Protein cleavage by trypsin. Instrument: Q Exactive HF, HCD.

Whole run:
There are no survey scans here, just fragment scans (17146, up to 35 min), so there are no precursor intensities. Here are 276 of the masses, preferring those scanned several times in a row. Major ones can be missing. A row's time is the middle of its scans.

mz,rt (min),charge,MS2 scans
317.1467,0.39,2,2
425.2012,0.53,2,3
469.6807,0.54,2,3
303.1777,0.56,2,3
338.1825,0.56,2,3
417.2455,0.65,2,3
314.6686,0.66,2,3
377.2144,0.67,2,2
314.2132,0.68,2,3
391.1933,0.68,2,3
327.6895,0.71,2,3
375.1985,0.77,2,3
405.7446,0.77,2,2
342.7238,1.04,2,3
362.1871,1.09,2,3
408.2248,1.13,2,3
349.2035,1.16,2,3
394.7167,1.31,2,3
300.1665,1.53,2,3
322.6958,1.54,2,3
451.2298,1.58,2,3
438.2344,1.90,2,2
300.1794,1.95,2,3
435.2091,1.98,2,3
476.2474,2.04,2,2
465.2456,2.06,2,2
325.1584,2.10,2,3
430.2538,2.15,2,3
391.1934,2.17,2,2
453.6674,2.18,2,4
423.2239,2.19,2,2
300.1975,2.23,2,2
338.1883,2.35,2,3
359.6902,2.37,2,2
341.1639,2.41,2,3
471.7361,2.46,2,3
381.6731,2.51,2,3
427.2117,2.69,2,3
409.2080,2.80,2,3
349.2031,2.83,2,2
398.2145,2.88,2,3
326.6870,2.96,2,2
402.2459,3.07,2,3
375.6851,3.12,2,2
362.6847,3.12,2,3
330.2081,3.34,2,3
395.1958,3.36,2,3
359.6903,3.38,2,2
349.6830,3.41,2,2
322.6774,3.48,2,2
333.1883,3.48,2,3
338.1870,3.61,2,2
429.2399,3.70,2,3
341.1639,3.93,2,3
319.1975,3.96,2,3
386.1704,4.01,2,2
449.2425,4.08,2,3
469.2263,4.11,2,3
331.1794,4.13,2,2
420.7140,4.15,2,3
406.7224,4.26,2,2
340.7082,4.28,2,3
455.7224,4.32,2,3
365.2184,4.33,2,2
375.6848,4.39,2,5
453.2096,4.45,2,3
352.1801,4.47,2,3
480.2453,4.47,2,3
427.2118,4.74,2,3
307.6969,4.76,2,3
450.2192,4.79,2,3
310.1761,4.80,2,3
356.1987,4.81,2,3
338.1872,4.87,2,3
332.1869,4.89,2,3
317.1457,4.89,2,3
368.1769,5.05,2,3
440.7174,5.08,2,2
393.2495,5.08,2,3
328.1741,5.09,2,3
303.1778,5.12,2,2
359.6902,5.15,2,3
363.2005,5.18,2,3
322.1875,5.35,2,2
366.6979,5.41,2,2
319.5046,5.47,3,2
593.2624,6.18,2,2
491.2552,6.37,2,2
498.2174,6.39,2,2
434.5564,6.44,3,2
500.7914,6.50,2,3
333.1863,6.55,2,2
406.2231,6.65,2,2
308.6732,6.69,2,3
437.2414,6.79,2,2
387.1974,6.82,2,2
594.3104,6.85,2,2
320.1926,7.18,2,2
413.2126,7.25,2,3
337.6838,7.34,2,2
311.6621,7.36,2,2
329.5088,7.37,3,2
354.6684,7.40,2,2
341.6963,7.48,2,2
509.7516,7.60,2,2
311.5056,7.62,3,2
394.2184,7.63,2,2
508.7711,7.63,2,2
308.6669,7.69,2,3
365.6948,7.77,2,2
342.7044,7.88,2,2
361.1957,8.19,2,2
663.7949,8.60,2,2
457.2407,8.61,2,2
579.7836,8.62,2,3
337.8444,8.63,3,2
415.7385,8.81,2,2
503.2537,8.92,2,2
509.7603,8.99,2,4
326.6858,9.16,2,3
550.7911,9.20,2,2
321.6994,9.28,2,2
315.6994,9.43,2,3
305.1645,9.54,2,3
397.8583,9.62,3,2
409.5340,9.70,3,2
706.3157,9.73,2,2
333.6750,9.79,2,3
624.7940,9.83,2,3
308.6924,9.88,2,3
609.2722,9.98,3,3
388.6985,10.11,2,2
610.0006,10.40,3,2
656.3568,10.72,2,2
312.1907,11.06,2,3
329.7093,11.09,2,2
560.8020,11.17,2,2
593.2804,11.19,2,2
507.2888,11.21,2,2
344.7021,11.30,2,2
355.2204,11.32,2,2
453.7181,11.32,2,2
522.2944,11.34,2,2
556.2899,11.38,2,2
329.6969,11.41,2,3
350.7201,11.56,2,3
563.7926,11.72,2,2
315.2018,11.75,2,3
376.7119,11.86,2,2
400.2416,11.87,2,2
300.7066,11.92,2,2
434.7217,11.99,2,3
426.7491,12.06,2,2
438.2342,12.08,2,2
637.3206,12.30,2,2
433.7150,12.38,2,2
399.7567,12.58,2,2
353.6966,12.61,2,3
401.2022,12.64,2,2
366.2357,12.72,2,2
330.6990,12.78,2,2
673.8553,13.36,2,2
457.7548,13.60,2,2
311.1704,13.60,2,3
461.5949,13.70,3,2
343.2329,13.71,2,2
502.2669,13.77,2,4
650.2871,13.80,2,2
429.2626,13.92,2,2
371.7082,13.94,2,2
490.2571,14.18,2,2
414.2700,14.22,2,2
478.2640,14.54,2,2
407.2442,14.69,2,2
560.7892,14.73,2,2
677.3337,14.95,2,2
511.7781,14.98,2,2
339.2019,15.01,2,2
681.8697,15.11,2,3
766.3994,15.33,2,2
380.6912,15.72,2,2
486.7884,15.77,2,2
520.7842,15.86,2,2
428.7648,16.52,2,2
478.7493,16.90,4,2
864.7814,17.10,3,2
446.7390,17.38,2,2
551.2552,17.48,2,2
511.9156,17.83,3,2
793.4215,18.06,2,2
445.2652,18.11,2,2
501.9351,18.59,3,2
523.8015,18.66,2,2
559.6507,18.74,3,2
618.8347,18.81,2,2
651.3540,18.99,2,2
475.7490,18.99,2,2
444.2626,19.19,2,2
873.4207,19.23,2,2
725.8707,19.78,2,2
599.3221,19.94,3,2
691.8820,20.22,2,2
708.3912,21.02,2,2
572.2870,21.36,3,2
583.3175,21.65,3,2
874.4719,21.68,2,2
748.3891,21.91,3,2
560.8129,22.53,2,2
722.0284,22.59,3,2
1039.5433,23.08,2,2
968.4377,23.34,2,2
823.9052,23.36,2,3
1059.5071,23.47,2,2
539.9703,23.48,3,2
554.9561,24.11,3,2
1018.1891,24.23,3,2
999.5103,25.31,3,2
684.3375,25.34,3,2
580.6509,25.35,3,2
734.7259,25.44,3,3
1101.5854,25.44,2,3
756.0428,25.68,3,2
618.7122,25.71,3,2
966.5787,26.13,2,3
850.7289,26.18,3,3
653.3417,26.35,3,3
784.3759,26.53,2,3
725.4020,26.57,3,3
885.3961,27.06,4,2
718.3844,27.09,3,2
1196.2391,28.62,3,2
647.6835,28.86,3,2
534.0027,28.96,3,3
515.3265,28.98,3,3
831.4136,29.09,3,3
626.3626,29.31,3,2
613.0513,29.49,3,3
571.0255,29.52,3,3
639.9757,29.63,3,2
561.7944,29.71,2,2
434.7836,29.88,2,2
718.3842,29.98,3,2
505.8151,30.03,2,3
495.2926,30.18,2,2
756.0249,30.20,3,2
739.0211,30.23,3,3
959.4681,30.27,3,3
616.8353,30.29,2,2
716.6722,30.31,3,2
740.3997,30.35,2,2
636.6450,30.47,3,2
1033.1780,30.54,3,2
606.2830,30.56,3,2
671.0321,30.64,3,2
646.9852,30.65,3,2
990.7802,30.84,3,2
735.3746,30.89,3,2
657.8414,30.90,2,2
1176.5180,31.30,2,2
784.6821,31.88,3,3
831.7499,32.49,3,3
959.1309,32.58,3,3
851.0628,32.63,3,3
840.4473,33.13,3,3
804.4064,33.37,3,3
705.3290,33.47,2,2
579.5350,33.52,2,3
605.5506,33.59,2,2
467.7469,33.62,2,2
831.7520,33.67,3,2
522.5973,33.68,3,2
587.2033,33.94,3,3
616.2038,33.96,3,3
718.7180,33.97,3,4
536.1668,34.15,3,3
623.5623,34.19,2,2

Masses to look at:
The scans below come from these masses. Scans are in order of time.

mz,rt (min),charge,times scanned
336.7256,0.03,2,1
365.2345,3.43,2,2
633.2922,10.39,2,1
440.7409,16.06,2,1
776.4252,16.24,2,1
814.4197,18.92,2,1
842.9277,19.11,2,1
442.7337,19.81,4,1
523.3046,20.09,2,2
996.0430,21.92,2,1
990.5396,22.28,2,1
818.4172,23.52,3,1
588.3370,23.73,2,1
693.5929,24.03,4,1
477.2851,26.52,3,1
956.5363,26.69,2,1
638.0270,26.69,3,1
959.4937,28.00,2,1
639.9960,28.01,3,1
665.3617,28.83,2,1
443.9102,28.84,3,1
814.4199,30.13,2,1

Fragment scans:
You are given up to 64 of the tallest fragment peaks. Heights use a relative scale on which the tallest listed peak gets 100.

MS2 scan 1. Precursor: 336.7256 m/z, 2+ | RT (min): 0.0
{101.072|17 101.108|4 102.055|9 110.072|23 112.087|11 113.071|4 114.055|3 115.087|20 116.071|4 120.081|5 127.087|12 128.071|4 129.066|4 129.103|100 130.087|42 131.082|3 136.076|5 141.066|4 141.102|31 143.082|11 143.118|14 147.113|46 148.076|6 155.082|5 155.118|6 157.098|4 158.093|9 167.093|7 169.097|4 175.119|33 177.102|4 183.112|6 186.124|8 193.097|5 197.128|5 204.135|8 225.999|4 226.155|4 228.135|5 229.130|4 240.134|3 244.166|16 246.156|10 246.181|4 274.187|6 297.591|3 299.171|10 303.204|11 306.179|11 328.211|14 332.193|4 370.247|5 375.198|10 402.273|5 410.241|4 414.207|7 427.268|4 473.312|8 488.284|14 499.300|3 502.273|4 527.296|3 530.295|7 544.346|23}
What it could be:
1. KAAVGVK (90%)
Ion assignments: 101.108 a1, 129.103 y1-H2O, 130.087 y1-NH3, 147.113 y1, 183.112 b2-NH3, 228.135 AVG internal, 246.181 y2, 299.171 AAVG internal, 303.204 y3, 328.211 prec-NH3^2, 370.247 b4, 402.273 y4, 410.241 b5-NH3, 427.268 b5, 473.312 y5, 544.346 y6

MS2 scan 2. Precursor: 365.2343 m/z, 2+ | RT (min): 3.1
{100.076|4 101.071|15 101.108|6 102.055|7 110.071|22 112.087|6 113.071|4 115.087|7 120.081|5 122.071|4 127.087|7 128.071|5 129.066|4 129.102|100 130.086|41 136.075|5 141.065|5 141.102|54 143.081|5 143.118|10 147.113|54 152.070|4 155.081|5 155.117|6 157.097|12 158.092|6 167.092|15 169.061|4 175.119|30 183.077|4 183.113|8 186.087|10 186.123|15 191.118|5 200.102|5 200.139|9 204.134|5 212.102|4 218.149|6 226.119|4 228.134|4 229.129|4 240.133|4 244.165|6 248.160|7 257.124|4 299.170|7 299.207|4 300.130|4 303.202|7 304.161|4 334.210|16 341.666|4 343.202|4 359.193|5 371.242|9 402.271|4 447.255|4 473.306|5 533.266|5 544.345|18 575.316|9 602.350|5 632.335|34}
Against scan 1, the neutral mass is about 57.02 Da heavier. The peaks in common include scan 1's y1, y3, y4, y5 and y6.
What it could be:
1. [+57.0215]-KAAVGVK (85%)
2. K[+57.0215]AAVGVK (5%)
Ion assignments for the first candidate: 101.108 K immonium, 129.102 y1-H2O, 130.086 y1-NH3, 147.113 y1, 186.123 b1, 228.134 AVG internal, 240.133 b2-NH3, 299.170 AAVG internal, 303.202 y3, 402.271 y4, 473.306 y5, 544.345 y6

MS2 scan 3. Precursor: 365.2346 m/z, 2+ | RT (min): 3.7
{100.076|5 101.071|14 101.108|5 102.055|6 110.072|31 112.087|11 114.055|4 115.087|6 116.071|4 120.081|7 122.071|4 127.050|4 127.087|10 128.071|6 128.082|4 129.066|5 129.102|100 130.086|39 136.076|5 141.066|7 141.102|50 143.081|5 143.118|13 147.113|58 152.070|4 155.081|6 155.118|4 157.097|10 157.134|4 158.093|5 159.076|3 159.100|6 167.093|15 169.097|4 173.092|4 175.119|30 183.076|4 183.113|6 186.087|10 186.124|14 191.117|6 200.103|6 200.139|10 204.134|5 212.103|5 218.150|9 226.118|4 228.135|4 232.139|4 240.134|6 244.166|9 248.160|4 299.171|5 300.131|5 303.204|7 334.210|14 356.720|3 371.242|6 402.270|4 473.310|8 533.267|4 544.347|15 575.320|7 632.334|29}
The same precursor as scan 2. Shared peaks include that scan's b1, y1, y3, y4, y5 and y6.
What it could be:
1. [+57.0215]-KAAVGVK (85%)
2. K[+57.0215]AAVGVK (5%)
Ion assignments for the first candidate: 101.108 K immonium, 129.102 y1-H2O, 130.086 y1-NH3, 147.113 y1, 186.124 b1, 228.135 AVG internal, 240.134 b2-NH3, 299.171 AAVG internal, 303.204 y3, 356.720 prec-NH3^2, 402.270 y4, 473.310 y5, 544.347 y6

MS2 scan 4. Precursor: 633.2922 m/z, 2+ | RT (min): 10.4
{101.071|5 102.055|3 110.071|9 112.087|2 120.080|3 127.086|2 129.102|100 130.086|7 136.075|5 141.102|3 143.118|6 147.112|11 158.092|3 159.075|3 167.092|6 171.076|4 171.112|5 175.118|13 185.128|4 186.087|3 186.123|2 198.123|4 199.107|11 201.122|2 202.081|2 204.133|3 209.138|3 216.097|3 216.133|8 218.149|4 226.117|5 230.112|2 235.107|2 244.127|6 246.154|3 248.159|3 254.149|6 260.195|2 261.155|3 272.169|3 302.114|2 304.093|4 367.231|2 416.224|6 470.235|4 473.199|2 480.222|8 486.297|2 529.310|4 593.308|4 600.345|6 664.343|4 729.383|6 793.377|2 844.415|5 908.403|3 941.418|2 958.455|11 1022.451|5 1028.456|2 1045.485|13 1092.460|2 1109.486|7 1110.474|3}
What it could be:
1. [+57.0215]-VSNDEAISM[+15.9949]AR (90%)
Ion assignments: 102.055 E immonium, 112.087 R-NH3 immonium, 129.102 a1, 158.092 y1-NH3, 175.118 y1, 185.128 AI internal, 201.122 IS internal, 202.081 SN internal, 216.133 a2, 226.117 b2-H2O, 244.127 b2, 246.154 y2, 416.224 y4-CH4SO, 473.199 b4, 480.222 y4, 529.310 y5-CH4SO, 593.308 y5, 600.345 y6-CH4SO, 664.343 y6, 729.383 y7-CH4SO, 793.377 y7, 844.415 y8-CH4SO, 908.403 y8, 958.455 y9-CH4SO, 1022.451 y9, 1045.485 y10-CH4SO, 1092.460 y10-NH3, 1109.486 y10

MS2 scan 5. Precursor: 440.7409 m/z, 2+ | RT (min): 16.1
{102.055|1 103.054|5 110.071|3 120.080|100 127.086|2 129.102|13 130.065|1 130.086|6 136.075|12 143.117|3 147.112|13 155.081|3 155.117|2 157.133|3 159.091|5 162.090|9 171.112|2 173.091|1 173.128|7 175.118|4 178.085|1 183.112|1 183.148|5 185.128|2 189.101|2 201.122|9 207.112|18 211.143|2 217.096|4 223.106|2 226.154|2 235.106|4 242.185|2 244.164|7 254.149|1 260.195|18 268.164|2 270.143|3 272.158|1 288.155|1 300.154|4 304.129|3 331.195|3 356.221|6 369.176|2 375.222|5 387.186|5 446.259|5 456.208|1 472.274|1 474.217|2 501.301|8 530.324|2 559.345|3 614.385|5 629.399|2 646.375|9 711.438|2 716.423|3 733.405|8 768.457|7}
What it could be:
1. FSSLADLK (99%)
Ion assignments: 120.080 F immonium, 129.102 y1-H2O, 130.086 y1-NH3, 147.112 y1, 157.133 LA-CO internal, 173.128 SL-CO internal, 183.112 SL-H2O internal, 185.128 LA internal, 201.122 SL internal, 207.112 a2, 217.096 b2-H2O, 235.106 b2, 242.185 y2-H2O, 254.149 SLA-H2O internal, 260.195 y2, 270.143 SSL-H2O internal, 272.158 SLA internal, 288.155 SSL internal, 300.154 LAD internal, 304.129 b3-H2O, 375.222 y3, 387.186 SLAD internal, 446.259 y4, 559.345 y5, 646.375 y6, 733.405 y7

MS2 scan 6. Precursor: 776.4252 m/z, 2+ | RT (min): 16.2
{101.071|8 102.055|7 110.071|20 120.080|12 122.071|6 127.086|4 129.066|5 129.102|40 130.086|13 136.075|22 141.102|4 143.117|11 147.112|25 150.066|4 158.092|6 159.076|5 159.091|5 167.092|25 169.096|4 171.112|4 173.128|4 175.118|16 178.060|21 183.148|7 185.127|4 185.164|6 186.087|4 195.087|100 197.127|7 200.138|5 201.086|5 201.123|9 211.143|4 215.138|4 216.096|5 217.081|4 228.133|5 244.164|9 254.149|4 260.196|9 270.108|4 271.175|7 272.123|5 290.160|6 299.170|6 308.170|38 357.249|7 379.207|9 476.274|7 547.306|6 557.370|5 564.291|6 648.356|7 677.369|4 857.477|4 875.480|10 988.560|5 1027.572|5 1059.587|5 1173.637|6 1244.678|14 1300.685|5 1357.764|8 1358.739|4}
What it could be:
1. GHLANAINLTASEIK (99%)
Ion assignments: 102.055 E immonium, 110.071 H immonium, 129.102 y1-H2O, 130.086 y1-NH3, 147.112 y1, 158.092 AN-CO internal, 159.076 AS internal, 167.092 a2, 185.127 LA internal, 186.087 AN internal, 195.087 b2, 197.127 LT-H2O internal, 200.138 IN-CO internal, 215.138 LT internal, 217.081 SE internal, 228.133 IN internal, 260.196 y2, 290.160 b3-H2O, 299.170 LAN internal, 308.170 b3, 379.207 b4, 476.274 y4, 547.306 y5, 564.291 b6, 648.356 y6, 677.369 b7, 857.477 y8-H2O, 875.480 y8, 988.560 y9, 1173.637 y11, 1244.678 y12, 1357.764 y13

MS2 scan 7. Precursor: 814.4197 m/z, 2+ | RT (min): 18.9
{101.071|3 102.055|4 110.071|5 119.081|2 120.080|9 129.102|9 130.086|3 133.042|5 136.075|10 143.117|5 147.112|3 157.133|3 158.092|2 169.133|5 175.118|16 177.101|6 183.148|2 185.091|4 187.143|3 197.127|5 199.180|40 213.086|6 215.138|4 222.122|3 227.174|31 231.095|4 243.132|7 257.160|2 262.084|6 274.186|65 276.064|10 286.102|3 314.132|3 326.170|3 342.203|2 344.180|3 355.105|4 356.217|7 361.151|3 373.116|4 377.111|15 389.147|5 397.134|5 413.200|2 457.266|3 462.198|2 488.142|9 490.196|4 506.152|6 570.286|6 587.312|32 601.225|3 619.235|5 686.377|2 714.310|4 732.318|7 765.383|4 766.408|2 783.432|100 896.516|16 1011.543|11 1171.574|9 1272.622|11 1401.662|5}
What it could be:
1. LLETC[+57.0215]DIPVPTDVR (99%)
Ion assignments: 102.055 E immonium, 133.042 C(cam) immonium, 158.092 y1-NH3, 169.133 PV-CO internal, 175.118 y1, 197.127 PV internal, 199.180 a2, 213.086 ET-H2O internal, 215.138 LE-CO internal, 227.174 b2, 231.095 ET internal, 243.132 LE internal, 257.160 y2-NH3, 262.084 TC[+57.0215] internal, 274.186 y2, 276.064 C[+57.0215]D internal, 314.132 PTD internal, 326.170 DIP internal, 344.180 LET internal, 356.217 b3, 377.111 TC[+57.0215]D internal, 389.147 C[+57.0215]DI internal, 413.200 VPTD internal, 457.266 b4, 490.196 TC[+57.0215]DI internal, 506.152 ETC[+57.0215]D internal, 570.286 y5-NH3, 587.312 y5, 686.377 y6, 714.310 b6-H2O, 732.318 b6, 766.408 y7-NH3, 783.432 y7, 896.516 y8, 1011.543 y9, 1171.574 y10, 1272.622 y11, 1401.662 y12

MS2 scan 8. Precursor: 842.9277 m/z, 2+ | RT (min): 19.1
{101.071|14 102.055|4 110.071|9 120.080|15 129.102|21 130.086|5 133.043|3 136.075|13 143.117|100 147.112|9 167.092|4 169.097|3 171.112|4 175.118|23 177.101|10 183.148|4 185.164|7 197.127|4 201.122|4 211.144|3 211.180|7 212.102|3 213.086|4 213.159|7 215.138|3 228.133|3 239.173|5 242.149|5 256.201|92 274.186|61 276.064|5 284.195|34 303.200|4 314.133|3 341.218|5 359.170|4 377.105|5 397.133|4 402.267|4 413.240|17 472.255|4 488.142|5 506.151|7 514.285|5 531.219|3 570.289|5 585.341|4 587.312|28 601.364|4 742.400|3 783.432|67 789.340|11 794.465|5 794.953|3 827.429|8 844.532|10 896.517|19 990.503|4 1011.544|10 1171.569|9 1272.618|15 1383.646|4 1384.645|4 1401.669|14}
Compared with scan 7, this peptide measures about 57.02 Da heavier. Recurring here: that scan's y2, y5, y7, y8, y9, y10, y11 and y12. Moved by the same mass: that scan's b2 to 284.195, b3 to 413.240, b4 to 514.285, b6 to 789.340.
What it could be:
1. [+57.0215]-LLETC[+57.0215]DIPVPTDVR (85%)
Ion assignments: 102.055 E immonium, 133.043 C(cam) immonium, 143.117 a1, 171.112 b1, 175.118 y1, 183.148 IP-CO internal, 197.127 PV internal, 211.144 IP internal, 256.201 a2, 274.186 y2, 276.064 C[+57.0215]D internal, 284.195 b2, 314.133 PTD internal, 413.240 b3, 506.151 ETC[+57.0215]D internal, 514.285 b4, 570.289 y5-NH3, 587.312 y5, 783.432 y7, 789.340 b6, 896.517 y8, 1011.544 y9, 1171.569 y10, 1272.618 y11, 1383.646 y12-H2O, 1384.645 y12-NH3, 1401.669 y12

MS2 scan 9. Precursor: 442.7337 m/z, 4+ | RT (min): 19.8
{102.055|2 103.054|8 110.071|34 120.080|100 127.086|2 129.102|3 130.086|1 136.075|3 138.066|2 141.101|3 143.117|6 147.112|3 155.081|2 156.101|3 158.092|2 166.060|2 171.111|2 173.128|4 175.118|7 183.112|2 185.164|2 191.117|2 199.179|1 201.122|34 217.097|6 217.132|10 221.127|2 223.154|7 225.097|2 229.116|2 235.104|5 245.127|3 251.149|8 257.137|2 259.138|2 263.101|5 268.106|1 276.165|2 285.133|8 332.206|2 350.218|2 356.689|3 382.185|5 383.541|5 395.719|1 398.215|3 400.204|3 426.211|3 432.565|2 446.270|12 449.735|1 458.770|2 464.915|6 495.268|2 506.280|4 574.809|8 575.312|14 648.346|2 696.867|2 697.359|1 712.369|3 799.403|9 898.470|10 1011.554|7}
What it could be:
1. FDIPFHLVSHEGLTR (99%)
Ion assignments: 102.055 E immonium, 110.071 H immonium, 120.080 F immonium, 143.117 GL-CO internal, 158.092 y1-NH3, 171.111 GL internal, 175.118 y1, 201.122 DI-CO internal, 217.132 PF-CO internal, 223.154 HL-CO internal, 225.097 SH internal, 229.116 DI internal, 235.104 a2, 245.127 PF internal, 251.149 HL internal, 257.137 FH-CO internal, 259.138 y2-NH3, 263.101 b2, 276.165 y2, 285.133 FH internal, 350.218 HLV internal, 356.689 y6^2, 382.185 PFH internal, 383.541 y10^3, 398.215 FHL internal, 400.204 y7^2, 432.565 y11^3, 446.270 y4, 449.735 y8^2, 464.915 y12^3, 495.268 IPFH internal, 506.280 y9^2, 574.809 y10^2, 575.312 y5, 648.346 y11^2, 696.867 y12^2, 712.369 y6, 799.403 y7, 898.470 y8, 1011.554 y9

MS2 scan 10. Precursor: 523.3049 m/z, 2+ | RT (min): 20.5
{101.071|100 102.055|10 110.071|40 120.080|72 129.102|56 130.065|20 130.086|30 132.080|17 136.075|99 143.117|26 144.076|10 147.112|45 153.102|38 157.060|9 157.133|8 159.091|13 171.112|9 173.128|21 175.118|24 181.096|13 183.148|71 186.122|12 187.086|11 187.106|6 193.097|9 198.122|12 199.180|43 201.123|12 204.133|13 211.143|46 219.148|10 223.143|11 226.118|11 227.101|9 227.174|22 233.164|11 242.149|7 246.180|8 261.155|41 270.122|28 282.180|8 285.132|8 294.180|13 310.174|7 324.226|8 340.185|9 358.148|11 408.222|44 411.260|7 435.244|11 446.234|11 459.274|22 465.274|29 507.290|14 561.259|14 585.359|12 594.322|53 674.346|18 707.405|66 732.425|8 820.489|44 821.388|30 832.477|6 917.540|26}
What it could be:
1. [+57.0215]-APLLSVFGGK (90%)
Ion assignments: 101.071 a1, 120.080 F immonium, 129.102 y1-H2O, 130.086 y1-NH3, 147.112 y1, 186.122 y2-H2O, 187.106 y2-NH3, 198.122 a2, 204.133 y2, 226.118 b2, 261.155 y3, 324.226 PLL internal, 408.222 y4, 411.260 PLLS internal, 459.274 y9^2, 507.290 y5, 594.322 y6, 707.405 y7, 820.489 y8, 917.540 y9

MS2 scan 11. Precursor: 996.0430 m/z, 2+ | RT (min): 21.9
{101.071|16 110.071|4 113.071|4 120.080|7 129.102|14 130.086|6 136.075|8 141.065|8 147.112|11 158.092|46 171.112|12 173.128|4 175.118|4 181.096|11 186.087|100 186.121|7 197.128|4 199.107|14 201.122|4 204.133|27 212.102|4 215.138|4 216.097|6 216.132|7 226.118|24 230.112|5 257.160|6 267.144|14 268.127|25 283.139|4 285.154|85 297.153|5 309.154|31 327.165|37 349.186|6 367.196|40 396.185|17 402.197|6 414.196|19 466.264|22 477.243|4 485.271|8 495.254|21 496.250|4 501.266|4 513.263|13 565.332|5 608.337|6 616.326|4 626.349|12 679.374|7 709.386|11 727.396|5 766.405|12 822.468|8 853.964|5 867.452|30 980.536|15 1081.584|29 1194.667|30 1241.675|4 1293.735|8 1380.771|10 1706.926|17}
What it could be:
1. NAVPTQSVLTITSNVVYGK (99%)
Ion assignments: 101.071 Q immonium, 129.102 y1-H2O, 130.086 y1-NH3, 136.075 Y immonium, 147.112 y1, 158.092 a2, 171.112 AV internal, 181.096 PT-H2O internal, 186.087 b2, 186.121 y2-H2O, 197.128 VP internal, 199.107 PT internal, 204.133 y2, 212.102 TQ-H2O internal, 215.138 LT internal, 216.097 QS internal, 230.112 TQ internal, 257.160 a3, 267.144 b3-H2O, 268.127 b3-NH3, 285.154 b3, 309.154 PTQ-H2O internal, 327.165 PTQ internal, 349.186 y3-H2O, 367.196 y3, 402.197 TSNV internal, 414.196 PTQS internal, 466.264 y4, 513.263 PTQSV internal, 565.332 y5, 626.349 PTQSVL internal, 679.374 y6, 766.405 y7, 853.964 y16^2, 867.452 y8, 980.536 y9, 1081.584 y10, 1194.667 y11, 1293.735 y12, 1380.771 y13, 1706.926 y16

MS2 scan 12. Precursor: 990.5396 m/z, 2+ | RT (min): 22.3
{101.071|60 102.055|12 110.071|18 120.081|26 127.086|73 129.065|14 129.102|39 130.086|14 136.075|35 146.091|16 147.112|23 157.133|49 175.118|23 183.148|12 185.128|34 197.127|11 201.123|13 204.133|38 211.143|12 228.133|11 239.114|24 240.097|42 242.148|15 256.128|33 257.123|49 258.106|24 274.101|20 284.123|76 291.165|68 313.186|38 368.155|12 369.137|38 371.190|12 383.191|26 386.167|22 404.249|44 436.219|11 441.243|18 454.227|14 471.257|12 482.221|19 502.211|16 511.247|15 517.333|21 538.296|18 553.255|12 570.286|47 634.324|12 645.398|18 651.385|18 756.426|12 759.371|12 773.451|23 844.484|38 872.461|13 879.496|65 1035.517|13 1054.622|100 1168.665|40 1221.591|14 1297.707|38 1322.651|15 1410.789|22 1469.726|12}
What it could be:
1. AIQQEIENPLAQQILSGK (99%)
Ion assignments: 101.071 Q immonium, 102.055 E immonium, 129.102 y1-H2O, 130.086 y1-NH3, 147.112 y1, 157.133 a2, 185.128 b2, 204.133 y2, 291.165 y3, 313.186 b3, 368.155 QQE-H2O internal, 371.190 QEI internal, 386.167 QQE internal, 404.249 y4, 441.243 b4, 454.227 IENP internal, 517.333 y5, 538.296 PLAQQ internal, 553.255 b5-NH3, 570.286 b5, 651.385 PLAQQI internal, 756.426 y7-NH3, 773.451 y7, 844.484 y8, 1054.622 y10, 1168.665 y11, 1297.707 y12, 1410.789 y13

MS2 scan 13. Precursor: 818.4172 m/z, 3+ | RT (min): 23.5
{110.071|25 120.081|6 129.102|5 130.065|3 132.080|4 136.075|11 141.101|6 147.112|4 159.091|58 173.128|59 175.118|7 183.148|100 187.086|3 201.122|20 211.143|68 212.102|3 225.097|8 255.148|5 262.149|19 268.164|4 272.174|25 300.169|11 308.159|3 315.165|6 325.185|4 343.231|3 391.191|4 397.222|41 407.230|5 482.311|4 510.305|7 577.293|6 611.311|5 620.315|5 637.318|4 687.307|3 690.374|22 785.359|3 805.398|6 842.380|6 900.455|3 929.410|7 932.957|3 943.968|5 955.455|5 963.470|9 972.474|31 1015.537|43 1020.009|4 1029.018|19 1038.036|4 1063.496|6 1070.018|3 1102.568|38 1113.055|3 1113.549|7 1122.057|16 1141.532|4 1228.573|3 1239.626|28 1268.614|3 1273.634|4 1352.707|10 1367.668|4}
What it could be:
1. PLWIGSSC[+57.0215]SLLHSPIDLSVESR (99%)
Ion assignments: 110.071 H immonium, 159.091 W immonium, 173.128 SL-CO internal, 175.118 y1, 183.148 a2, 201.122 SL internal, 211.143 b2, 225.097 HS internal, 262.149 y2, 272.174 LW-CO internal, 300.169 LW internal, 391.191 y3, 397.222 b3, 482.311 a4, 510.305 b4, 577.293 y5, 611.311 y11-H2O^2, 620.315 y11^2, 690.374 y6, 805.398 y7, 900.455 y16^2, 943.968 y17^2, 963.470 y18-H2O^2, 972.474 y18^2, 1015.537 y9, 1020.009 y19-H2O^2, 1029.018 y19^2, 1102.568 y10, 1113.055 y20-H2O^2, 1113.549 y20-NH3^2, 1122.057 y20^2, 1239.626 y11, 1352.707 y12

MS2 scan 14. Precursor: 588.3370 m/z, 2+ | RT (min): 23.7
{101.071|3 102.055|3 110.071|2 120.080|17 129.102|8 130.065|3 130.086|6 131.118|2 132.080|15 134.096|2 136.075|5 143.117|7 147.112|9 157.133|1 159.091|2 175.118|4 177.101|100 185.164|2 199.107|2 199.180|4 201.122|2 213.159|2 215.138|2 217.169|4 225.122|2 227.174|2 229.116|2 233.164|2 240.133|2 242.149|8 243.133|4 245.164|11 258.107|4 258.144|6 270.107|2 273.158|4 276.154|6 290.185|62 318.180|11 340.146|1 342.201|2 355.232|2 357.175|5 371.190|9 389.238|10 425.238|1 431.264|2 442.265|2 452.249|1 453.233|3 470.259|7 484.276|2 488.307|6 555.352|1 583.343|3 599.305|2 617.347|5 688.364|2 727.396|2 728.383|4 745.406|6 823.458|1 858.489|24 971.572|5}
What it could be:
1. [+57.0215]-FLLQEVLEK (90%)
Ion assignments: 101.071 Q immonium, 102.055 E immonium, 120.080 F immonium, 129.102 y1-H2O, 130.086 y1-NH3, 147.112 y1, 177.101 a1, 185.164 VL-CO internal, 199.180 LL-CO internal, 201.122 EV-CO internal, 213.159 VL internal, 215.138 LE-CO internal, 225.122 LE-H2O internal, 227.174 LL internal, 229.116 EV internal, 242.149 LQ internal, 243.133 LE internal, 258.107 QE internal, 258.144 y2-H2O, 276.154 y2, 290.185 a2, 318.180 b2, 342.201 EVL internal, 355.232 LLQ internal, 357.175 QEV internal, 371.190 LQE internal, 389.238 y3, 431.264 b3, 470.259 LQEV internal, 484.276 LLQE internal, 488.307 y4, 617.347 y5, 688.364 b5, 727.396 y6-H2O, 728.383 y6-NH3, 745.406 y6, 858.489 y7, 971.572 y8

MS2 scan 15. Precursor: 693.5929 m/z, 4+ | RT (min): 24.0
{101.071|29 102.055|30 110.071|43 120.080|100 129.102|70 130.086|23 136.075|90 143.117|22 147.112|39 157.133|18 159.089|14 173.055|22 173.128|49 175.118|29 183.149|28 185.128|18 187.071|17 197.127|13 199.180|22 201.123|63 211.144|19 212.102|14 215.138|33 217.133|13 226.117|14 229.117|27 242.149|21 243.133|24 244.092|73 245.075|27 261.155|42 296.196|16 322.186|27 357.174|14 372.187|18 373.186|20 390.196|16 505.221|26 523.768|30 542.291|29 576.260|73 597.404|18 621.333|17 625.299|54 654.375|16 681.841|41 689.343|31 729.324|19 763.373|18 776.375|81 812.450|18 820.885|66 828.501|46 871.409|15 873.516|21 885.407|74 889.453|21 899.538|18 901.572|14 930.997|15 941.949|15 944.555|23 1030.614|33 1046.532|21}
What it could be:
1. LAHEGIFSHQELYDELLSLADENK (99%)
Ion assignments: 101.071 Q immonium, 102.055 E immonium, 110.071 H immonium, 120.080 F immonium, 129.102 y1-H2O, 130.086 y1-NH3, 136.075 Y immonium, 147.112 y1, 157.133 a2, 173.128 LS-CO internal, 185.128 b2, 187.071 EG internal, 201.123 LS internal, 215.138 EL-CO internal, 226.117 b4^2, 243.133 EL internal, 244.092 EN internal, 245.075 DE internal, 261.155 y2, 322.186 b3, 372.187 y3-H2O, 390.196 y3, 505.221 y4, 576.260 y5, 621.333 b6, 625.299 b11^2, 681.841 b12^2, 689.343 y6, 763.373 b13^2, 776.375 y7, 820.885 b14^2, 885.407 b15^2, 889.453 y8, 941.949 b16^2

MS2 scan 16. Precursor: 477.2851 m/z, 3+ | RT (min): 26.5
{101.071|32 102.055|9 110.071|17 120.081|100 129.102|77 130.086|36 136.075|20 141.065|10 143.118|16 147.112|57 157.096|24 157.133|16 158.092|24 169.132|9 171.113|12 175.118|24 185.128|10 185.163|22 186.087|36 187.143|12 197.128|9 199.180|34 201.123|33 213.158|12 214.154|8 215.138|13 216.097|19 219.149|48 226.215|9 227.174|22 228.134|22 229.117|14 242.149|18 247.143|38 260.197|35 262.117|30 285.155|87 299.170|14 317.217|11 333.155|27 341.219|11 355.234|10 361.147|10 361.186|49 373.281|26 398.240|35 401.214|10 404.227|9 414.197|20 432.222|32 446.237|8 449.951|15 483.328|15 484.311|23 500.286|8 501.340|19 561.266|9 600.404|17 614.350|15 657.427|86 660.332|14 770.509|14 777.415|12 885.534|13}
What it could be:
1. VFNALDIGVQLLK (99%)
Ion assignments: 101.071 Q immonium, 120.081 F immonium, 129.102 y1-H2O, 130.086 y1-NH3, 143.118 IG-CO internal, 147.112 y1, 157.096 GV internal, 157.133 AL-CO internal, 158.092 NA-CO internal, 171.113 IG internal, 185.128 AL internal, 186.087 NA internal, 187.143 y3^2, 199.180 LL-CO internal, 201.123 LD-CO internal, 214.154 QL-CO internal, 219.149 a2, 227.174 LL internal, 228.134 VQ internal, 229.117 LD internal, 242.149 QL internal, 247.143 b2, 260.197 y2, 262.117 FN internal, 285.155 GVQ internal, 299.170 NAL internal, 333.155 FNA internal, 341.219 VQL internal, 355.234 QLL internal, 361.186 b3, 373.281 y3, 398.240 IGVQ internal, 404.227 a4, 414.197 NALD internal, 432.222 b4, 446.237 FNAL internal, 483.328 y4-H2O, 484.311 y4-NH3, 501.340 y4, 600.404 y5, 657.427 y6, 660.332 b6, 770.509 y7, 885.534 y8

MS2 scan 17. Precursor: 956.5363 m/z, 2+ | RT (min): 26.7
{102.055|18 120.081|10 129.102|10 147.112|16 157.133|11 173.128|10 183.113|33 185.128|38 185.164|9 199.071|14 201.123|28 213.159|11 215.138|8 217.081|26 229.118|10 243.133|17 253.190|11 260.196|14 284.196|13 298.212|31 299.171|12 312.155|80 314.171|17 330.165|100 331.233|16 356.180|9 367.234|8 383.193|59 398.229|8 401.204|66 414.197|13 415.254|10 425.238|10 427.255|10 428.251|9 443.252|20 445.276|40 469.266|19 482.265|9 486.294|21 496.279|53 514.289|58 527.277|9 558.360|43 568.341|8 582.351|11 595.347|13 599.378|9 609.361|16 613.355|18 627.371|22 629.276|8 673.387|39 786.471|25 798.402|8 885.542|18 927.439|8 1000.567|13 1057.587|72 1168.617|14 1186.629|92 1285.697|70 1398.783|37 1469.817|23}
What it could be:
1. LSELALVEGDVIDLNALK (99%)
Ion assignments: 102.055 E immonium, 129.102 y1-H2O, 147.112 y1, 157.133 LA-CO internal, 173.128 a2, 183.113 b2-H2O, 185.128 LA internal, 185.164 LV-CO internal, 199.071 SE-H2O internal, 201.123 b2, 213.159 LV internal, 215.138 EL-CO internal, 217.081 SE internal, 229.118 VE internal, 243.133 EL internal, 260.196 y2, 284.196 ALV internal, 298.212 LAL internal, 299.171 LNA internal, 312.155 b3-H2O, 314.171 ELA internal, 330.165 b3, 331.233 y3, 401.204 SELA internal, 414.197 DLNA internal, 415.254 a4, 425.238 b4-H2O, 427.255 ELAL internal, 428.251 y4-NH3, 443.252 b4, 445.276 y4, 486.294 a5, 496.279 b5-H2O, 514.289 b5, 558.360 y5, 599.378 a6, 609.361 b6-H2O, 627.371 b6, 673.387 y6, 786.471 y7, 885.542 y8, 1000.567 y9, 1057.587 y10, 1168.617 y11-H2O, 1186.629 y11, 1285.697 y12, 1398.783 y13, 1469.817 y14

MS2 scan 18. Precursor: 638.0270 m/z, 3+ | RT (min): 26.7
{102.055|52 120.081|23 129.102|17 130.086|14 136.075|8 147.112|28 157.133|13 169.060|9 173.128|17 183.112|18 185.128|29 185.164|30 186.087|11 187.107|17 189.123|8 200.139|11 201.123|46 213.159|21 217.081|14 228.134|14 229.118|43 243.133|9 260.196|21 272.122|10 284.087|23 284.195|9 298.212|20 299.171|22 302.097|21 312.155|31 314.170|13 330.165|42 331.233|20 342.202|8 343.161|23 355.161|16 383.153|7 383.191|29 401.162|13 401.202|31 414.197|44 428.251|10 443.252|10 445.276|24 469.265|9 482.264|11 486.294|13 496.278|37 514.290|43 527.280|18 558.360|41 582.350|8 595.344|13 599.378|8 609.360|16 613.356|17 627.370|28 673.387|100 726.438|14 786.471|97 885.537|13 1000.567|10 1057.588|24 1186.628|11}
Same neutral mass as scan 17, at another charge and at about the same time. Recurring here: that scan's y4, y5, y6, y7, y8, y9, y10 and y11.
What it could be:
1. LSELALVEGDVIDLNALK (99%)
Ion assignments: 102.055 E immonium, 129.102 y1-H2O, 130.086 y1-NH3, 147.112 y1, 157.133 LA-CO internal, 173.128 a2, 183.112 b2-H2O, 185.128 LA internal, 185.164 LV-CO internal, 186.087 NA internal, 200.139 LN-CO internal, 201.123 b2, 213.159 LV internal, 217.081 SE internal, 228.134 LN internal, 229.118 VE internal, 243.133 EL internal, 260.196 y2, 272.122 GDV internal, 284.087 EGD-H2O internal, 284.195 ALV internal, 298.212 LAL internal, 299.171 LNA internal, 302.097 EGD internal, 312.155 b3-H2O, 314.170 ELA internal, 330.165 b3, 331.233 y3, 342.202 LVE internal, 343.161 DLN internal, 401.162 VEGD internal, 401.202 SELA internal, 414.197 DLNA internal, 428.251 y4-NH3, 443.252 b4, 445.276 y4, 486.294 a5, 496.278 b5-H2O, 514.290 b5, 558.360 y5, 599.378 a6, 609.360 b6-H2O, 627.370 b6, 673.387 y6, 726.438 b7, 786.471 y7, 885.537 y8, 1000.567 y9, 1057.588 y10, 1186.628 y11

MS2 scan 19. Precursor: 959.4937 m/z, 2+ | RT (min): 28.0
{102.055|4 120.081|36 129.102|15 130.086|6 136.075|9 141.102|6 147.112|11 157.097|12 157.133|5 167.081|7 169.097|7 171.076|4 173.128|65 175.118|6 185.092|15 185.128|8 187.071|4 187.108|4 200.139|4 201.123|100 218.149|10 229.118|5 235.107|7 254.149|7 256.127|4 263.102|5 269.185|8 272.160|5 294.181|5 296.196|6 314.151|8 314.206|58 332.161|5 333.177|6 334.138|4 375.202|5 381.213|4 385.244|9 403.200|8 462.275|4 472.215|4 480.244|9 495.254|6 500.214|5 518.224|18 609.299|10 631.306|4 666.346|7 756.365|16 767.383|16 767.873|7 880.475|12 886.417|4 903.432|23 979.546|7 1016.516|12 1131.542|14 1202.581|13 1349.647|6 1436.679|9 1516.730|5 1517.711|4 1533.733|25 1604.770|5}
What it could be:
1. SIIAPSFADIFFNNSFK (90%)
Ion assignments: 120.081 F immonium, 129.102 y1-H2O, 130.086 y1-NH3, 141.102 AP-CO internal, 147.112 y1, 157.133 IA-CO internal, 167.081 PS-H2O internal, 169.097 AP internal, 173.128 a2, 185.092 PS internal, 185.128 IA internal, 187.071 AD internal, 201.123 b2, 229.118 DI internal, 235.107 SF internal, 256.127 APS internal, 294.181 y2, 296.196 b3-H2O, 314.151 PSF-H2O internal, 314.206 b3, 332.161 PSF internal, 334.138 FAD internal, 381.213 y3, 385.244 b4, 403.200 APSF internal, 495.254 y4, 518.224 PSFAD internal, 609.299 y5, 631.306 PSFADI internal, 756.365 y6, 903.432 y7, 1016.516 y8, 1131.542 y9, 1202.581 y10, 1349.647 y11, 1436.679 y12, 1533.733 y13, 1604.770 y14
Likely interfering peptide: GVLGYVEDDVVSTDFNGEVLTSVFDAK, 3+, precursor 959.13. Ions: 157.097 b2, 218.149 y2, 333.177 y3, 480.244 y4, 666.346 y6, 880.475 y8, 979.546 y9

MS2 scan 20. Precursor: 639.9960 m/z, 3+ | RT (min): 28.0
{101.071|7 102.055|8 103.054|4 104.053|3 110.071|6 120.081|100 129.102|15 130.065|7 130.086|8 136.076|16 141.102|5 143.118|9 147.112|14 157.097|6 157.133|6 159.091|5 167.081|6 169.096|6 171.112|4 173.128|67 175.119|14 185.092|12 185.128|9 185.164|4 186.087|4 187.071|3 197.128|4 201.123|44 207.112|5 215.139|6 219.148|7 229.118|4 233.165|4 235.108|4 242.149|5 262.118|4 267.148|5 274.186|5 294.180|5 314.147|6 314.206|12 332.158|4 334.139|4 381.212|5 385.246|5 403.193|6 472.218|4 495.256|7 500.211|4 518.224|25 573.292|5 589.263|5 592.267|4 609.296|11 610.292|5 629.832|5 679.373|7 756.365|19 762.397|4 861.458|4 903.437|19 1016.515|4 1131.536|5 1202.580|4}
Same neutral mass as scan 19, in a different charge state and at about the same time. Shared peaks include that scan's y3, y4, y5, y6, y7, y8, y9 and y10.
What it could be:
1. SIIAPSFADIFFNNSFK (99%)
Ion assignments: 120.081 F immonium, 129.102 y1-H2O, 130.086 y1-NH3, 141.102 AP-CO internal, 147.112 y1, 157.097 PS-CO internal, 157.133 IA-CO internal, 167.081 PS-H2O internal, 169.096 AP internal, 173.128 a2, 185.092 PS internal, 185.128 IA internal, 187.071 AD internal, 201.123 b2, 207.112 SF-CO internal, 229.118 DI internal, 235.108 SF internal, 262.118 FN internal, 294.180 y2, 314.147 PSF-H2O internal, 314.206 b3, 332.158 PSF internal, 334.139 FAD internal, 381.212 y3, 385.246 b4, 403.193 APSF internal, 495.256 y4, 518.224 PSFAD internal, 573.292 y15^3, 592.267 y5-NH3, 609.296 y5, 756.365 y6, 903.437 y7, 1016.515 y8, 1131.536 y9, 1202.580 y10

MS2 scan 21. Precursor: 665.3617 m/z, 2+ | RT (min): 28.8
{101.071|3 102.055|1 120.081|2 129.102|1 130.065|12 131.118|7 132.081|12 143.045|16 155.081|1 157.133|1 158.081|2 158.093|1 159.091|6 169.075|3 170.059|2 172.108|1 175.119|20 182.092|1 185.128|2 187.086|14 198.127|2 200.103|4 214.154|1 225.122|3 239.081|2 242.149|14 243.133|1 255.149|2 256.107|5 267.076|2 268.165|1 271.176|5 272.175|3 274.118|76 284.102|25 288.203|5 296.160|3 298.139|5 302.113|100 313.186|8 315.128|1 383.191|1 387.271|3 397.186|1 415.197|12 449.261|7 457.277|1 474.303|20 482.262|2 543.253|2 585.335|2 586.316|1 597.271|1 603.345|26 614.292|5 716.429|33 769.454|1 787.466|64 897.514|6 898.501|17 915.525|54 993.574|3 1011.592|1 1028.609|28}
What it could be:
1. DWLQAIESVIR (99%)
Ion assignments: 101.071 Q immonium, 102.055 E immonium, 157.133 AI-CO internal, 158.093 y1-NH3, 159.091 W immonium, 172.108 QA-CO internal, 175.119 y1, 185.128 AI internal, 200.103 QA internal, 214.154 LQ-CO internal, 225.122 IE-H2O internal, 242.149 LQ internal, 243.133 IE internal, 271.176 y2-NH3, 274.118 a2, 284.102 b2-H2O, 288.203 y2, 302.113 b2, 313.186 LQA internal, 387.271 y3, 397.186 b3-H2O, 415.197 b3, 449.261 y8-H2O^2, 457.277 y4-NH3, 474.303 y4, 543.253 b4, 585.335 y5-H2O, 586.316 y5-NH3, 597.271 b5-NH3, 603.345 y5, 614.292 b5, 716.429 y6, 769.454 y7-H2O, 787.466 y7, 897.514 y8-H2O, 898.501 y8-NH3, 915.525 y8, 1028.609 y9

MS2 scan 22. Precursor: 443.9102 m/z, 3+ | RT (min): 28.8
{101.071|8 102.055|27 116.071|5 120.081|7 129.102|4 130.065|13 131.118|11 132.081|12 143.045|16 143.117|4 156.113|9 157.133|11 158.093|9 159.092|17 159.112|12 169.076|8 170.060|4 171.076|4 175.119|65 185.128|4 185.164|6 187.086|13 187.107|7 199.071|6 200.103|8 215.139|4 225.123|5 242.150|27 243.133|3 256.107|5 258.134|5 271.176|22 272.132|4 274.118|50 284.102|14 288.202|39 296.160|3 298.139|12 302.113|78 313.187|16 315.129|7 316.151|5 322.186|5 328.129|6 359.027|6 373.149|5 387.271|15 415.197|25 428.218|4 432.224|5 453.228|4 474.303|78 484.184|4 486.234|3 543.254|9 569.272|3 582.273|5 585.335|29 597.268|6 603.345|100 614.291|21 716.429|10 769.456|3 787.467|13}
The same neutral mass as scan 21, in a different charge state and at about the same time. Recurring here: that scan's b5, y1, y2, y3, y4, y5, y6 and y7.
What it could be:
1. DWLQAIESVIR (99%)
Ion assignments: 101.071 Q immonium, 102.055 E immonium, 157.133 AI-CO internal, 158.093 y1-NH3, 159.092 W immonium, 159.112 SV-CO internal, 175.119 y1, 185.128 AI internal, 187.107 SV internal, 200.103 QA internal, 215.139 IE-CO internal, 225.123 IE-H2O internal, 242.150 LQ internal, 243.133 IE internal, 271.176 y2-NH3, 274.118 a2, 284.102 b2-H2O, 288.202 y2, 298.139 ESV-H2O internal, 302.113 b2, 313.187 LQA internal, 316.151 ESV internal, 387.271 y3, 415.197 b3, 474.303 y4, 543.254 b4, 585.335 y5-H2O, 597.268 b5-NH3, 603.345 y5, 614.291 b5, 716.429 y6, 769.456 y7-H2O, 787.467 y7

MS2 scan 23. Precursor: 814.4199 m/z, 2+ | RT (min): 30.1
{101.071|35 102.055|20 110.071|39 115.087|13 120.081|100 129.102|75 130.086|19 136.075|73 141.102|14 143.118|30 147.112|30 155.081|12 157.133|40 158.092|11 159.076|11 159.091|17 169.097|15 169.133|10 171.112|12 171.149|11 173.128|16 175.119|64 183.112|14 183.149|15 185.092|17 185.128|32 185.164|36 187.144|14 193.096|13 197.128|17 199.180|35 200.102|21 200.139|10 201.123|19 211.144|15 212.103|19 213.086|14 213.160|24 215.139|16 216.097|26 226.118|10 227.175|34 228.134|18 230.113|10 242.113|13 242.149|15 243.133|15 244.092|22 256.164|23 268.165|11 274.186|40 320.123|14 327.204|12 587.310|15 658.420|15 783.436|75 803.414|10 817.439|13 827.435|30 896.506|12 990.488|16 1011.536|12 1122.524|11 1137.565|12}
The same precursor as scan 7, but 11 min later. The peaks in common include that scan's b2, y1, y2, y5, y7, y8 and y9.
What it could be:
1. LLETC[+57.0215]DIPVPTDVR (99%)
Ion assignments: 102.055 E immonium, 158.092 y1-NH3, 175.119 y1, 199.180 a2, 227.175 b2, 274.186 y2, 587.310 y5, 783.436 y7, 896.506 y8, 1011.536 y9

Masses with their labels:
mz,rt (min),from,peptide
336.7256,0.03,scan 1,KAAVGVK
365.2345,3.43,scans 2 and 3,[+57.0215]-KAAVGVK (site uncertain)
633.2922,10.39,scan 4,[+57.0215]-VSNDEAISM[+15.9949]AR
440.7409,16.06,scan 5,FSSLADLK
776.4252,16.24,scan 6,GHLANAINLTASEIK
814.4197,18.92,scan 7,LLETC[+57.0215]DIPVPTDVR
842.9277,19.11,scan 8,[+57.0215]-LLETC[+57.0215]DIPVPTDVR
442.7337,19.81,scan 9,FDIPFHLVSHEGLTR
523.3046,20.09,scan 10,[+57.0215]-APLLSVFGGK
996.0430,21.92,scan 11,NAVPTQSVLTITSNVVYGK
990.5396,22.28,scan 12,AIQQEIENPLAQQILSGK
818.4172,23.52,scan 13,PLWIGSSC[+57.0215]SLLHSPIDLSVESR
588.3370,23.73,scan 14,[+57.0215]-FLLQEVLEK
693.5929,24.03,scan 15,LAHEGIFSHQELYDELLSLADENK
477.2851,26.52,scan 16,VFNALDIGVQLLK
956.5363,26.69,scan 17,LSELALVEGDVIDLNALK
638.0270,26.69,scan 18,LSELALVEGDVIDLNALK
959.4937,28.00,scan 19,SIIAPSFADIFFNNSFK
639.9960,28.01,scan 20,SIIAPSFADIFFNNSFK
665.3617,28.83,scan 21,DWLQAIESVIR
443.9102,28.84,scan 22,DWLQAIESVIR
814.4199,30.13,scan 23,LLETC[+57.0215]DIPVPTDVR